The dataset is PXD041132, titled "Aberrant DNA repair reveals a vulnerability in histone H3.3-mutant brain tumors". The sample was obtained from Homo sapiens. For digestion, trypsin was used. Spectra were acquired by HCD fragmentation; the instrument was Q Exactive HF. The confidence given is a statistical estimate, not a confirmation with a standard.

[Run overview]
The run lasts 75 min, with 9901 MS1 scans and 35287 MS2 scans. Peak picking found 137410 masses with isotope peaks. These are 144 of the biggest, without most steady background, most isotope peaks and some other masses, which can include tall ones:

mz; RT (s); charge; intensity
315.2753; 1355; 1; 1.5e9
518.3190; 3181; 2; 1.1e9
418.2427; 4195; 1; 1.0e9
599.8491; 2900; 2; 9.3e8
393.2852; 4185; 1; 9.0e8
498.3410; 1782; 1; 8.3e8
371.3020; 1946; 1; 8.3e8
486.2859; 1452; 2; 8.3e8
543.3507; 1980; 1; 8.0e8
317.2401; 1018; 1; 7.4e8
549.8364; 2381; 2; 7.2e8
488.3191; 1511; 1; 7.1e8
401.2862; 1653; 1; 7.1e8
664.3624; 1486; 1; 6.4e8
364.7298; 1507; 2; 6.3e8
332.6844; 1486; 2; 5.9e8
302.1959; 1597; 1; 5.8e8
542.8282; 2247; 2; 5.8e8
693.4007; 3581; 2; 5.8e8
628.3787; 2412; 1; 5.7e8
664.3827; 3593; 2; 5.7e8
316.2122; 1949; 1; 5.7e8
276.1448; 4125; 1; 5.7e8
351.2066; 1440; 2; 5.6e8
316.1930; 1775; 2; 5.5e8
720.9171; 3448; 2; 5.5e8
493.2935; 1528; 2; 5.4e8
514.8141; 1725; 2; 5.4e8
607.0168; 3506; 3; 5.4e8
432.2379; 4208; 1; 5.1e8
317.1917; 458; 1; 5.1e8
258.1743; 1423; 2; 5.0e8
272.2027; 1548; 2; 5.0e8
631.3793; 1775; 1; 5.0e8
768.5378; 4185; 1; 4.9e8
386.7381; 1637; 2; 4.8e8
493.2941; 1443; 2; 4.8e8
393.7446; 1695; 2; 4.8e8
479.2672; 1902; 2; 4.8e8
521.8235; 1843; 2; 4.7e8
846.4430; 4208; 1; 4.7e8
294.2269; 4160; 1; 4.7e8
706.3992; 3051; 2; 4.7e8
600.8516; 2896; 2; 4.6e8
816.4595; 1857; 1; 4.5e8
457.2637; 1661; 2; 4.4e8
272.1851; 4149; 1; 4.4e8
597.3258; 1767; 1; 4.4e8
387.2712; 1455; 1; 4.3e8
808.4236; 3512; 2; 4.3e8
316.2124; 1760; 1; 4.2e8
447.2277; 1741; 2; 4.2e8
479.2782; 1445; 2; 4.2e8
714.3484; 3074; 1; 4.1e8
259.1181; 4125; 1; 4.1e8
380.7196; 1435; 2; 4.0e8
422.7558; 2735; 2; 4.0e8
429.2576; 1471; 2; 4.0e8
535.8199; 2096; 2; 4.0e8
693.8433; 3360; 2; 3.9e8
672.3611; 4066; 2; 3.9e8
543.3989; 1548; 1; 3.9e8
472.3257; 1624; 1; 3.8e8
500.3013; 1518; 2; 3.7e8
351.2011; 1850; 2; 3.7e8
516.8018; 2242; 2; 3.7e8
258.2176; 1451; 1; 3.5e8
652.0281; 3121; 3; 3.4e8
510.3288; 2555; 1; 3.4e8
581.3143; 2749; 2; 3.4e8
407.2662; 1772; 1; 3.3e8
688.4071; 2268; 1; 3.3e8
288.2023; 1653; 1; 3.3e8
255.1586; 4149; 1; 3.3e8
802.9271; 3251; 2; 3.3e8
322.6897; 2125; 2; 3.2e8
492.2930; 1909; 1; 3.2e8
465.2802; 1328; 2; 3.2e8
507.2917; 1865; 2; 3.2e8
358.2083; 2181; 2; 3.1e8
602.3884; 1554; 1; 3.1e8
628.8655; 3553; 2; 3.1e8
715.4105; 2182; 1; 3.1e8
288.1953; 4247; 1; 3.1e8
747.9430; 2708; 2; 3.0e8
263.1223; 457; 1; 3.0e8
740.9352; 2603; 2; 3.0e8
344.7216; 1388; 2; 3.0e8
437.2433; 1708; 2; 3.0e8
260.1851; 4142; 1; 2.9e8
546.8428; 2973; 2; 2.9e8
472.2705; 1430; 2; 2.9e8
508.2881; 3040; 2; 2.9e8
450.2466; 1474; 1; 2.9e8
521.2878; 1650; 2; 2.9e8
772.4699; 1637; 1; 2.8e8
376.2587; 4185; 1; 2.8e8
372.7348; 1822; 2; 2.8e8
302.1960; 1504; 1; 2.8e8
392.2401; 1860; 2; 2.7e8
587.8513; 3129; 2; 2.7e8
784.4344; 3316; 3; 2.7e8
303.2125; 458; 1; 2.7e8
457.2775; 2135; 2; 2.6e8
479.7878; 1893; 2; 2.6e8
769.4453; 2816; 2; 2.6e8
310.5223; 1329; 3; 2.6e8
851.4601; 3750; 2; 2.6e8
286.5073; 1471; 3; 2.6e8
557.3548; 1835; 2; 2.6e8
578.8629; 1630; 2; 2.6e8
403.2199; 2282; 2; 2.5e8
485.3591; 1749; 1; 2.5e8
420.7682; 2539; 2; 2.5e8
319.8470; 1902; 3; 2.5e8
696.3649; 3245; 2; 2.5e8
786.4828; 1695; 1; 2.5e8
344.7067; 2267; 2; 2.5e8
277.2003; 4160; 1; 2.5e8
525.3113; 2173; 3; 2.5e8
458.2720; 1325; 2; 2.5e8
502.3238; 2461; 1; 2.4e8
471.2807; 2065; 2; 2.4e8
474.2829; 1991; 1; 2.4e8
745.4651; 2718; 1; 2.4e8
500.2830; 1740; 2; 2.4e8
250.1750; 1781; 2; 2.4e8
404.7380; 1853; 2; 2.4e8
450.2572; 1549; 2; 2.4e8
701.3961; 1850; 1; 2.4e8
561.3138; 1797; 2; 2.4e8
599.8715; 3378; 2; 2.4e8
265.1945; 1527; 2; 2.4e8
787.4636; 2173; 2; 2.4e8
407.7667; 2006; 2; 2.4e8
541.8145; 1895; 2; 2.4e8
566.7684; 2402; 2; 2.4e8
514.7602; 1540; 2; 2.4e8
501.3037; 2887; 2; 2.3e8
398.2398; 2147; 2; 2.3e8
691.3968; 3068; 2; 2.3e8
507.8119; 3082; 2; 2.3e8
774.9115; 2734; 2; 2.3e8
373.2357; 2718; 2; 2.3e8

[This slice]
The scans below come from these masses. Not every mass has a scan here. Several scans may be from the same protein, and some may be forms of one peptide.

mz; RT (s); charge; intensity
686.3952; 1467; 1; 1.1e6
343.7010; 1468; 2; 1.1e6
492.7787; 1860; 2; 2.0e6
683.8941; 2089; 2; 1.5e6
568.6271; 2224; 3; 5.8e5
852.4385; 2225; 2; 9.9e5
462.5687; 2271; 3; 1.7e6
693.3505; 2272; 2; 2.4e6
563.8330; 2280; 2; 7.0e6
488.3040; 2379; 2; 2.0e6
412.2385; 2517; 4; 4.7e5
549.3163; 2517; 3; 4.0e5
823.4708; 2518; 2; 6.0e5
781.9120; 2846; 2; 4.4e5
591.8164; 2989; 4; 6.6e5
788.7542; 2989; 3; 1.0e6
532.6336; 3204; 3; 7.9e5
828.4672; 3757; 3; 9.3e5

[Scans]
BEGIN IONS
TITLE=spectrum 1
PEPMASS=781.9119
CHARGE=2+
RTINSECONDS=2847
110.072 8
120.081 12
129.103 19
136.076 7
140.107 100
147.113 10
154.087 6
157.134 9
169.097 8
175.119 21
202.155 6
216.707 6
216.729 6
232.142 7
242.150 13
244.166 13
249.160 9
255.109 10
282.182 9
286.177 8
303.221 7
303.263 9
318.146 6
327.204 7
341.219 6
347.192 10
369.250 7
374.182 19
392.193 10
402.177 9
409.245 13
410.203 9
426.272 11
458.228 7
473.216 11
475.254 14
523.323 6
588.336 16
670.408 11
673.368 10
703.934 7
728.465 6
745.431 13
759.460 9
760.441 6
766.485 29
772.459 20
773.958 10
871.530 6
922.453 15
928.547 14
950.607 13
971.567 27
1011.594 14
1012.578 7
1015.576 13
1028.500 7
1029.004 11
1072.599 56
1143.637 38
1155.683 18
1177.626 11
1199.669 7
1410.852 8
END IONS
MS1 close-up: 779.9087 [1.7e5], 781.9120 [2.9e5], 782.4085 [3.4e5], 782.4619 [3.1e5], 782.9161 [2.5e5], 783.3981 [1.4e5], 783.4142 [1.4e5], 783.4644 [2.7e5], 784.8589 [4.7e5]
Annotated peaks: imm F (120.081) | y1-H2O (129.103) | y1 (147.113) | b4-H2O (255.109) | internal-GVK(prop) (341.219) | y3 (347.192) | b5-H2O (402.177) | internal-K(prop)LQ (426.272) | y4-NH3 (458.228) | b6-H2O (473.216) | y4 (475.254) | y5 (588.336) | y6 (772.459) | y7 (871.530) | y8 (928.547) | y9 (1015.576) | y10 (1072.599) | y11 (1143.637)
Call: GGTGFAGSGVK(prop)LQAEK
Posterior probability: 0.90
Source protein: Nitric oxide synthase-interacting protein (NOSIP, Q9Y314)

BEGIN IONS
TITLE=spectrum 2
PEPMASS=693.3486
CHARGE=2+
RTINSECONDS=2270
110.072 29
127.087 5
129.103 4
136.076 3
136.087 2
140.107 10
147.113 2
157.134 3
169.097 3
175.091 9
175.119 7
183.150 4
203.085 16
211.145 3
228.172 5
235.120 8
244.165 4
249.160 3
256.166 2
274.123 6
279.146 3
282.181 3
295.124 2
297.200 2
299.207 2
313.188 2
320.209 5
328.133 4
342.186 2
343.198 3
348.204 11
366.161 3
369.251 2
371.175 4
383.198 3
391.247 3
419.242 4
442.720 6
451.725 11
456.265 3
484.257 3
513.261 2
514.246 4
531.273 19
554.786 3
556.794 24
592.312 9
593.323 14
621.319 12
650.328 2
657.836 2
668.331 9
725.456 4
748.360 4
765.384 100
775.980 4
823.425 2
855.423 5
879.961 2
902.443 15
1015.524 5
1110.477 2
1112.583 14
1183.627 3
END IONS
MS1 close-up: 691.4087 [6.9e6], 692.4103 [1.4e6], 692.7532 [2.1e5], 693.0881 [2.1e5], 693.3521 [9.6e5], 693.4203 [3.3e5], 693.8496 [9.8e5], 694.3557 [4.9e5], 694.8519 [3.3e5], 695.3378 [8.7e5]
Annotated peaks: imm H (110.072) | internal-AP (169.097) | a2 (175.091) | y1 (175.119) | internal-PL-CO (183.150) | b2 (203.085) | internal-PL (211.145) | internal-HP (235.120) | b3 (274.123) | internal-APL (282.181) | internal-PLH (348.204) | b4 (371.175) | y7++ (383.198) | internal-APLH (419.242) | y8++ (451.725) | a5 (456.265) | b5 (484.257) | y5-NH3 (514.246) | y5 (531.273) | y10++ (556.794) | y11++ (592.312) | a6 (593.323) | b6 (621.319) | y12++ (657.836) | y6 (668.331) | y7-NH3 (748.360) | y7 (765.384) | b8 (855.423) | y8 (902.443) | y9 (1015.524) | y10 (1112.583) | y11 (1183.627)
Call: AMAPLHPHPAGMR
Posterior probability: 0.99
Source protein: Polymerase delta-interacting protein 3 (POLDIP3, Q9BY77)

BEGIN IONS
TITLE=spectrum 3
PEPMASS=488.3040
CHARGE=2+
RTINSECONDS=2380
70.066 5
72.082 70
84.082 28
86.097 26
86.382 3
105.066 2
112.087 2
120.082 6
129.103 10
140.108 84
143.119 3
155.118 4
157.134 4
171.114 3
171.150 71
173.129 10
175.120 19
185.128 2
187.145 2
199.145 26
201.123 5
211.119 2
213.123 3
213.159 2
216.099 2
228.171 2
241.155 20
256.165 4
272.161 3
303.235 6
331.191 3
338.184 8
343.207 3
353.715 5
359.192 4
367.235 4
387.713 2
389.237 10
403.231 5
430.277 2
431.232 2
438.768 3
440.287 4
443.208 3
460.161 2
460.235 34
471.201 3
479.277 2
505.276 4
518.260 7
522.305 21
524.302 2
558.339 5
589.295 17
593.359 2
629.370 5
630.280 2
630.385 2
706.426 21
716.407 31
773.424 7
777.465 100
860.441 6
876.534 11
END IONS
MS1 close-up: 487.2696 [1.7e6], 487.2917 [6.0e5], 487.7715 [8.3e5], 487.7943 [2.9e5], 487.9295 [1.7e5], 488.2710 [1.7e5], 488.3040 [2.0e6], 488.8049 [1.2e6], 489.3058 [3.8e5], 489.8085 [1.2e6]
Annotated peaks: imm V (72.082) | imm R-NH3 (112.087) | internal-VA-CO (143.119) | internal-VA (171.114) | a2 (171.150) | y1 (175.120) | b2 (199.145) | internal-AK(prop)-CO (228.171) | internal-AK(prop) (256.165) | y2 (338.184) | y4++ (353.715) | y5++ (389.237) | y6++ (438.768) | internal-AK(prop)K(prop) (440.287) | y3-NH3 (505.276) | y3 (522.305) | y4 (706.426) | y5 (777.465) | y6 (876.534)
Call: VVAK(prop)K(prop)YR
Posterior probability: 0.90
Source protein: Chloride intracellular channel protein 4 (CLIC4, Q9Y696)

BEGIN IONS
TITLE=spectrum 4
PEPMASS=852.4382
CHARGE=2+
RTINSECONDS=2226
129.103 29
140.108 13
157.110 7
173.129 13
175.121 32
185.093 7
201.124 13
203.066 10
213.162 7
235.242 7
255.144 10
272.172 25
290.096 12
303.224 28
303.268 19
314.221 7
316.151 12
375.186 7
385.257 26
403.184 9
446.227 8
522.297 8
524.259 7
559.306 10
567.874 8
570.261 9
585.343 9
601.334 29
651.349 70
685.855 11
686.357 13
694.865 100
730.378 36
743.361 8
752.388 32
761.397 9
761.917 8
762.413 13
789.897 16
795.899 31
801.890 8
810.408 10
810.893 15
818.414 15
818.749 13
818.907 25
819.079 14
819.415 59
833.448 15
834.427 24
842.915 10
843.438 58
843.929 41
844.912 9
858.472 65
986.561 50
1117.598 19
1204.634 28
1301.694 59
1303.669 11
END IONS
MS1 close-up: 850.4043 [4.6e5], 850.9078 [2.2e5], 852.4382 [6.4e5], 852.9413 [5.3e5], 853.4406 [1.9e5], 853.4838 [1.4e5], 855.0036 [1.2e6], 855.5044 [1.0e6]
Annotated peaks: y1-H2O (157.110) | a2 (173.129) | y1 (175.121) | internal-SP (185.093) | b2 (201.124) | internal-SD (203.066) | y2-NH3 (255.144) | y2 (272.172) | b3 (316.151) | a4 (375.186) | y3 (385.257) | b4 (403.184) | y9++ (559.306) | y5 (601.334) | y11++ (651.349) | y12-H2O++ (685.855) | y12-NH3++ (686.357) | y12++ (694.865) | y6 (730.378) | y13++ (752.388) | y14++ (795.899) | parent-H2O++ (843.438) | parent-NH3++ (843.929) | y7 (858.472) | y8 (986.561) | y9 (1117.598) | y10 (1204.634) | y11 (1301.694)
Call: LSDSPSMKKESELPR
Posterior probability: 0.99
Source protein: Polymerase delta-interacting protein 3 (POLDIP3, Q9BY77)

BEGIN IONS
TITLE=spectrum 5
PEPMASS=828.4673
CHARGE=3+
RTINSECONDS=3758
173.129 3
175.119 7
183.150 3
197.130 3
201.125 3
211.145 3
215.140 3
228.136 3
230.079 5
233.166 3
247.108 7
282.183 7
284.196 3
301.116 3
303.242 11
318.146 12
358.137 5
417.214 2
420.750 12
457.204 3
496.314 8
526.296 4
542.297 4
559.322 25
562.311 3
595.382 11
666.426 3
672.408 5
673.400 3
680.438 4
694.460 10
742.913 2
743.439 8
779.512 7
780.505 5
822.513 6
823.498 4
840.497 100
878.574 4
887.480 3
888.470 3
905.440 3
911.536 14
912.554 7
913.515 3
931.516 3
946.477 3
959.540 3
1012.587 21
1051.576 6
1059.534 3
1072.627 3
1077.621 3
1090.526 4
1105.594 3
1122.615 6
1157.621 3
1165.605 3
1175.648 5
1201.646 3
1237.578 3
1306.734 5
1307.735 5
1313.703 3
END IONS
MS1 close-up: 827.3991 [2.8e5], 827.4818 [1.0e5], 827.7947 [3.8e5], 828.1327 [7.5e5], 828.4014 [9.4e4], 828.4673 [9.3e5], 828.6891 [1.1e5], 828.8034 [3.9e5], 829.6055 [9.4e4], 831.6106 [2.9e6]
Annotated peaks: internal-SI-CO (173.129) | y1 (175.119) | internal-LP-CO (183.150) | internal-LT-H2O (197.130) | internal-SI (201.125) | internal-LP (211.145) | internal-LT (215.140) | internal-VQ (228.136) | internal-ND (230.079) | b3 (282.183) | internal-K(prop)V (284.196) | internal-NDA (301.116) | internal-QND (358.137) | y8++ (420.750) | internal-VQND (457.204) | b5 (496.314) | y5-NH3 (542.297) | y5 (559.322) | internal-PLTK(prop)V (595.382) | y6 (672.408) | b6 (680.438) | y7 (743.439) | b7 (779.512) | y8 (840.497) | b8 (878.574) | y9 (911.536) | y10 (1012.587) | y11 (1175.648) | b12 (1306.734) | b12 M+1 (1307.735)
Call: ALPLTK(prop)VVQNDAYTAPALPSSIR at M+2
Posterior probability: 0.90
Source protein: Polymerase delta-interacting protein 3 (POLDIP3, Q9BY77)

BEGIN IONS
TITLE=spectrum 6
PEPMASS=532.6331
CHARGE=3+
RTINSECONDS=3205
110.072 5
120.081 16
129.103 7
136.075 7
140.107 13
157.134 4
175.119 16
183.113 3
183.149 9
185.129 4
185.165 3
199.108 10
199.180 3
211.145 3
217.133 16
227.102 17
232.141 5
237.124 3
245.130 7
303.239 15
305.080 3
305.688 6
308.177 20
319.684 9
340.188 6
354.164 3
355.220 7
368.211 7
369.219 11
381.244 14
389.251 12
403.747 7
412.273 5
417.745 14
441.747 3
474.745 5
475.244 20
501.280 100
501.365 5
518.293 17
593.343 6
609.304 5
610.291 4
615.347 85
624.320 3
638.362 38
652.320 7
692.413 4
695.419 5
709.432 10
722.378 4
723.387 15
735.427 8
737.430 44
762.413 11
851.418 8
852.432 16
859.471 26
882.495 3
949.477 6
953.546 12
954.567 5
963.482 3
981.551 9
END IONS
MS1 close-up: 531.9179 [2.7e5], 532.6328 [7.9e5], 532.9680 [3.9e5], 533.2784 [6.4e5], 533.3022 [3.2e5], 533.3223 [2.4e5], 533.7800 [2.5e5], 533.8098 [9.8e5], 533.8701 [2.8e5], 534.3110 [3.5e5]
Annotated peaks: imm F (120.081) | y1 (175.119) | internal-PE-CO (199.108) | internal-PF-CO (217.133) | internal-PE (227.102) | internal-PF (245.130) | y5++ (308.177) | b5++ (319.684) | internal-PEI (340.188) | b6++ (369.219) | y3 (389.251) | b7++ (417.745) | y4 (518.293) | y5 (615.347) | b5 (638.362) | a6 (709.432) | b6 (737.430) | y6 (762.413) | y7 (859.471) | b8 (981.551)
Call: AK(prop)RPEVPFPEITR
Posterior probability: 0.85
Source protein: High mobility group protein 20A (HMG20A, Q9NP66)

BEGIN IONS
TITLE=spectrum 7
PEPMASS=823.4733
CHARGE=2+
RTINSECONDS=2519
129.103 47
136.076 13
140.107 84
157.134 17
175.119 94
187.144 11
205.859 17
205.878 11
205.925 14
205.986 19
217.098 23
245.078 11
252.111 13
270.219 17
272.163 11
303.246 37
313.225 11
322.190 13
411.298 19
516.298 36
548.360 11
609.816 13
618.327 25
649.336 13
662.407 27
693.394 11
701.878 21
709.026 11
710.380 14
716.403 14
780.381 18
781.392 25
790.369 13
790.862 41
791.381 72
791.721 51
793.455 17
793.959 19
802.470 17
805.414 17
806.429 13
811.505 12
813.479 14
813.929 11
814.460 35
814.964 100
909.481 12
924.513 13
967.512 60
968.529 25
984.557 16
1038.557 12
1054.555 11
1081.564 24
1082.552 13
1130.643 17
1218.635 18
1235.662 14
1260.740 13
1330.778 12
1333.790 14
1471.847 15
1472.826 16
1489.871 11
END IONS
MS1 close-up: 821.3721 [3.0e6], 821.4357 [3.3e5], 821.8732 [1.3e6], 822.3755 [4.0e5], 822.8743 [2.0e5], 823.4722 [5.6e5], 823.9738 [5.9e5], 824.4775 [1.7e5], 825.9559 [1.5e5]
Annotated peaks: y1 (175.119) | b3 (411.298) | y4 (516.298) | b4 (548.360) | y10-NH3++ (609.816) | y10++ (618.327) | b5 (662.407) | y11-NH3++ (701.878) | y11++ (710.380) | parent-H2O++ (814.460) | parent-NH3++ (814.964) | y8-NH3 (967.512) | y8 (984.557) | y9-NH3 (1081.564) | b9 (1130.643) | y10-NH3 (1218.635) | y10 (1235.662) | b12 (1471.847)
Call: LLK(prop)HNPSQRPMLR
Posterior probability: 0.90
Source protein: Aurora kinase A (AURKA, O14965)

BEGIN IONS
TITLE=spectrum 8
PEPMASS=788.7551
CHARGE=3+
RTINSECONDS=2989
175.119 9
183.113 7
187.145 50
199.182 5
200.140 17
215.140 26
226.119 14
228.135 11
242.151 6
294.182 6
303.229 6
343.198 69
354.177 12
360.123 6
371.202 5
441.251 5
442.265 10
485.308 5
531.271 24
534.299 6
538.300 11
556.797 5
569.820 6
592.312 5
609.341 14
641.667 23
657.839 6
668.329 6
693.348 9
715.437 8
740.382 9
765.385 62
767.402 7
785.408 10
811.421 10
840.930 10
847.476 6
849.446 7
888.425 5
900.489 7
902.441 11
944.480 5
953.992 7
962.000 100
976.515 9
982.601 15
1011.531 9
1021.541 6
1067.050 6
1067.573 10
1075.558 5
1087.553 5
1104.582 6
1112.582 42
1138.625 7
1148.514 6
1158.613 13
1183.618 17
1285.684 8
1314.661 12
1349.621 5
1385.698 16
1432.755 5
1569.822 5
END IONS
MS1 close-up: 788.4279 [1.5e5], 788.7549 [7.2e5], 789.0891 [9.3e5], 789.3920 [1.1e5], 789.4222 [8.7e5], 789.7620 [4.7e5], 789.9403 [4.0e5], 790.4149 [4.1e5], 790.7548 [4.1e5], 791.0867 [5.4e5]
Relative to scan 2, the neutral mass is about 978.56 Da heavier. Shared peaks include scan 2's y6, y7, y8, y10, y10++, y11, y11++ and y12++.
Annotated peaks: y1 (175.119) | a2 (187.145) | internal-QV-CO (200.140) | b2 (215.140) | internal-PQ (226.119) | internal-QV (228.135) | internal-IQ (242.151) | b3 (343.198) | internal-PQQ (354.177) | b4 (442.265) | y5 (531.271) | internal-PQQK(prop) (538.300) | y10++ (556.797) | y11++ (592.312) | internal-PQQK(prop)A (609.341) | y12++ (657.839) | y6 (668.329) | y13++ (693.348) | internal-PQQK(prop)AM (740.382) | y7 (765.385) | y14++ (785.408) | y15-NH3++ (840.930) | y15++ (849.446) | y8 (902.441) | y17++ (962.000) | y18++ (1011.531) | b19-NH3++ (1021.541) | y19-NH3++ (1067.050) | y19++ (1075.558) | y10 (1112.582) | y11 (1183.618) | y12 (1314.661) | y13 (1385.698) | y14 (1569.822)
Call: TIQVPQQK(prop)AMAPLHPHPAGMR
Posterior probability: 0.90
Source protein: Polymerase delta-interacting protein 3 (POLDIP3, Q9BY77)

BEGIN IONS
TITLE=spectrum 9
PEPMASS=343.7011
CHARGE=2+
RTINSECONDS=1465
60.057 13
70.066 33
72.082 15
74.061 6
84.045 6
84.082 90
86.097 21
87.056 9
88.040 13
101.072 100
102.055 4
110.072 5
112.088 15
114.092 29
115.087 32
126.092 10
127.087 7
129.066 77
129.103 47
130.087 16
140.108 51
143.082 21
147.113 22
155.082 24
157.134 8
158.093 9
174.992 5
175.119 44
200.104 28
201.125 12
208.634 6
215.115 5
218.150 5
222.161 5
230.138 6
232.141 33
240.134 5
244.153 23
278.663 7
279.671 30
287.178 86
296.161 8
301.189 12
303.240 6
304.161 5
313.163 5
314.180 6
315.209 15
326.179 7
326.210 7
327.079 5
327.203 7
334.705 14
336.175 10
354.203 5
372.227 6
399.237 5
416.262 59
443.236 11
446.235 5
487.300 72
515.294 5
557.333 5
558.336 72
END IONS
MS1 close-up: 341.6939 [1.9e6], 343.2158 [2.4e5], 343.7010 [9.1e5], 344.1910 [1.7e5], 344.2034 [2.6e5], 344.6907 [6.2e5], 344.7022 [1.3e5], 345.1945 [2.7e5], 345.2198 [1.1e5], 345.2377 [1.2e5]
Annotated peaks: a2 (101.072) | imm R-NH3 (112.088) | internal-AA-CO (115.087) | b2 (129.066) | internal-AA (143.082) | y1-NH3 (158.093) | y1 (175.119) | b3 (200.104) | y2-NH3 (215.115) | y2 (232.141) | y4++ (244.153) | y5++ (279.671) | internal-AAK(prop) (327.203) | y3-NH3 (399.237) | y3 (416.262) | y4 (487.300) | y5 (558.336)
Call: GAAAK(prop)GR
Posterior probability: 0.90
Source protein: Polymerase delta-interacting protein 3 (POLDIP3, Q9BY77)

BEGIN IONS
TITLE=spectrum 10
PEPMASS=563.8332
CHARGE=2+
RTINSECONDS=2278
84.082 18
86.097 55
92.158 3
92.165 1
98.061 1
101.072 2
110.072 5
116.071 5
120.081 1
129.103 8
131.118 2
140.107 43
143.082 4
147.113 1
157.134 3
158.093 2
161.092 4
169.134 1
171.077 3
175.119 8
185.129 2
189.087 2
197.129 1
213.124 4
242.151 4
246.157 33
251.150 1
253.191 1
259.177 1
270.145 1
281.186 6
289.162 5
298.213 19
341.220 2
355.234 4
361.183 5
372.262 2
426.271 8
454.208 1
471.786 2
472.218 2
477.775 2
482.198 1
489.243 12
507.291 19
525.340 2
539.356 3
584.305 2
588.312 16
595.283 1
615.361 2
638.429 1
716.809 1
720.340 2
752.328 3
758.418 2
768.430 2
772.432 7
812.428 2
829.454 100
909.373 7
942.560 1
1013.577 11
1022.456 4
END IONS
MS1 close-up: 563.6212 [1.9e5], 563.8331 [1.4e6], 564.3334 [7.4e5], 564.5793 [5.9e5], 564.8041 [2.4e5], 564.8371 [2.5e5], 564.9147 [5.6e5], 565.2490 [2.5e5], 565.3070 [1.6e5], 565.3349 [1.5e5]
Annotated peaks: imm L/I (86.097) | imm Q (101.072) | y1-NH3 (158.093) | y1 (175.119) | internal-K(prop)G (242.151) | y2 (246.157) | b2-NH3 (281.186) | b2 (298.213) | internal-GK(prop)V (341.220) | b3 (355.234) | y3 (361.183) | internal-K(prop)GK(prop) (426.271) | y4-NH3 (472.218) | y4 (489.243) | y8++ (507.291) | internal-K(prop)GK(prop)V (525.340) | b4 (539.356) | y5 (588.312) | b5 (638.429) | y6 (772.432) | y7-NH3 (812.428) | y7 (829.454) | y8 (1013.577)
Call: IK(prop)GK(prop)VQDAR
Posterior probability: 0.90
Source protein: Polymerase delta-interacting protein 3 (POLDIP3, Q9BY77)

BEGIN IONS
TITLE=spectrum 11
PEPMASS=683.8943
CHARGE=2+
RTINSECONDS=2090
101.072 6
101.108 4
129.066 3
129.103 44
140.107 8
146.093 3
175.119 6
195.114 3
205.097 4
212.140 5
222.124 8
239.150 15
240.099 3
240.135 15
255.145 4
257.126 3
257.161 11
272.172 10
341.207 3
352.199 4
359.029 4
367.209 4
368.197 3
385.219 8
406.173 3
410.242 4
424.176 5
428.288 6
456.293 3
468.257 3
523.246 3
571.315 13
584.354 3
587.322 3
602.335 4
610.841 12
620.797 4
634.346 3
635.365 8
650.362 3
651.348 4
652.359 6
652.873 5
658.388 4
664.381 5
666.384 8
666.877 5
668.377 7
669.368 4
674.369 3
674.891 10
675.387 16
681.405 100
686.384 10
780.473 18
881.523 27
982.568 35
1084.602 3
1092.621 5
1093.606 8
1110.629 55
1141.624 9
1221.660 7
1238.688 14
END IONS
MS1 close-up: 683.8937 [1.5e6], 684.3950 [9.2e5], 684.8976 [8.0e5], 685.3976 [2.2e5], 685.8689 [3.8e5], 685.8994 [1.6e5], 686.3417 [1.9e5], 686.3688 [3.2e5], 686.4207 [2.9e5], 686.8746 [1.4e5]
Annotated peaks: imm Q (101.072) | a1 (101.108) | y1 (175.119) | b2-H2O (239.150) | b2-NH3 (240.135) | y2-NH3 (255.145) | internal-QQ (257.126) | b2 (257.161) | y2 (272.172) | y5++ (341.207) | b3-H2O (367.209) | b3-NH3 (368.197) | b3 (385.219) | internal-PQK(prop) (410.242) | y3 (456.293) | b4-H2O (468.257) | y4 (584.354) | y10-H2O++ (610.841) | a6 (658.388) | y5-NH3 (664.381) | b6-H2O (668.377) | parent-H2O++ (674.891) | parent-NH3++ (675.387) | y5 (681.405) | b6 (686.384) | y6 (780.473) | y7 (881.523) | y8 (982.568) | y9-H2O (1092.621) | y9-NH3 (1093.606) | y9 (1110.629) | y10-NH3 (1221.660) | y10 (1238.688)
Call: KQQTTVPQK(prop)PR
Posterior probability: 0.90
Source protein: Polymerase delta-interacting protein 3 (POLDIP3, Q9BY77)

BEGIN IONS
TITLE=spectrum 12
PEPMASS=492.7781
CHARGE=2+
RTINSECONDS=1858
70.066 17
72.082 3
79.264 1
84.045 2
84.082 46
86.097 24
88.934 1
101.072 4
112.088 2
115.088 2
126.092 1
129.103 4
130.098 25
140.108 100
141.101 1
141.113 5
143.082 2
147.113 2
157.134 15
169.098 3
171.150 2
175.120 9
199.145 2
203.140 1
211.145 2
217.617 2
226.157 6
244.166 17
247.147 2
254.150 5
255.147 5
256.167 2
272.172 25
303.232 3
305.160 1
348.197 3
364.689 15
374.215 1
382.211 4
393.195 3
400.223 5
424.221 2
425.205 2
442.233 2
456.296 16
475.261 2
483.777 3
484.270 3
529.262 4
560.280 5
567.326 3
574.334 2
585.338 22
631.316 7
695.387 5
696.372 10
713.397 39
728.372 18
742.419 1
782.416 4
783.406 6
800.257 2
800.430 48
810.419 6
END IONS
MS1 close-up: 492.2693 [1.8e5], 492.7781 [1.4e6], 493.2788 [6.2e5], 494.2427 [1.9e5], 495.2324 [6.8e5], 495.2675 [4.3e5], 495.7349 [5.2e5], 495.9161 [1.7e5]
Annotated peaks: imm P (70.066) | imm E-H2O (84.045) | imm L/I (86.097) | imm Q (101.072) | imm R-NH3 (112.088) | a2 (157.134) | y1 (175.120) | y2-NH3 (255.147) | b3 (256.167) | y2 (272.172) | parent-H2O++ (483.777) | parent-NH3++ (484.270) | b7 (713.397) | y7-H2O (782.416) | y7-NH3 (783.406) | y7 (800.430)
Call: LAASQEIPR
Posterior probability: 0.85
Source protein: Dynein axonemal heavy chain 11 (DNAH11, Q96DT5)

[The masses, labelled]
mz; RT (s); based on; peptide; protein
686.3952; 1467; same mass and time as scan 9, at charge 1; GAAAK(prop)GR; POLDIP3
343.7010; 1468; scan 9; GAAAK(prop)GR; POLDIP3
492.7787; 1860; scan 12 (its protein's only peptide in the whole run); LAASQEIPR; DNAH11 (rests on one peptide)
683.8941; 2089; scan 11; KQQTTVPQK(prop)PR; POLDIP3
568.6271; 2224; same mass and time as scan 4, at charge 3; LSDSPSMKKESELPR; POLDIP3
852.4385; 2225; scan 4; LSDSPSMKKESELPR; POLDIP3
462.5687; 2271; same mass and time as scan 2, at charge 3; AMAPLHPHPAGMR; POLDIP3
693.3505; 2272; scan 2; AMAPLHPHPAGMR; POLDIP3
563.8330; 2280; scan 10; IK(prop)GK(prop)VQDAR; POLDIP3
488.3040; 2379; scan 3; VVAK(prop)K(prop)YR; CLIC4
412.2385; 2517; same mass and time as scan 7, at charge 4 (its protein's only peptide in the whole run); LLK(prop)HNPSQRPMLR; AURKA (rests on one peptide)
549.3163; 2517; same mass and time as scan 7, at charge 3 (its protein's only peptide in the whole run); LLK(prop)HNPSQRPMLR; AURKA (rests on one peptide)
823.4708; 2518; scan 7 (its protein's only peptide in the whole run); LLK(prop)HNPSQRPMLR; AURKA (rests on one peptide)
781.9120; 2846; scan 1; GGTGFAGSGVK(prop)LQAEK; NOSIP
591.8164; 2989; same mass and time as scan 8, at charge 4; TIQVPQQK(prop)AMAPLHPHPAGMR; POLDIP3
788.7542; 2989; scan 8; TIQVPQQK(prop)AMAPLHPHPAGMR; POLDIP3
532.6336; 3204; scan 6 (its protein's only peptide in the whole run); AK(prop)RPEVPFPEITR; HMG20A (rests on one peptide)
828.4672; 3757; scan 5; ALPLTK(prop)VVQNDAYTAPALPSSIR at M+2; POLDIP3

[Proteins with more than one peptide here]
- Scans 2, 4, 5, 8, 9, 10 and 11: 7 peptides of Polymerase delta-interacting protein 3 (POLDIP3, Q9BY77). These scans cover residues 14-20, 87-95, 102-112, 148-168, 224-246 and 365-379 of its 421 residues.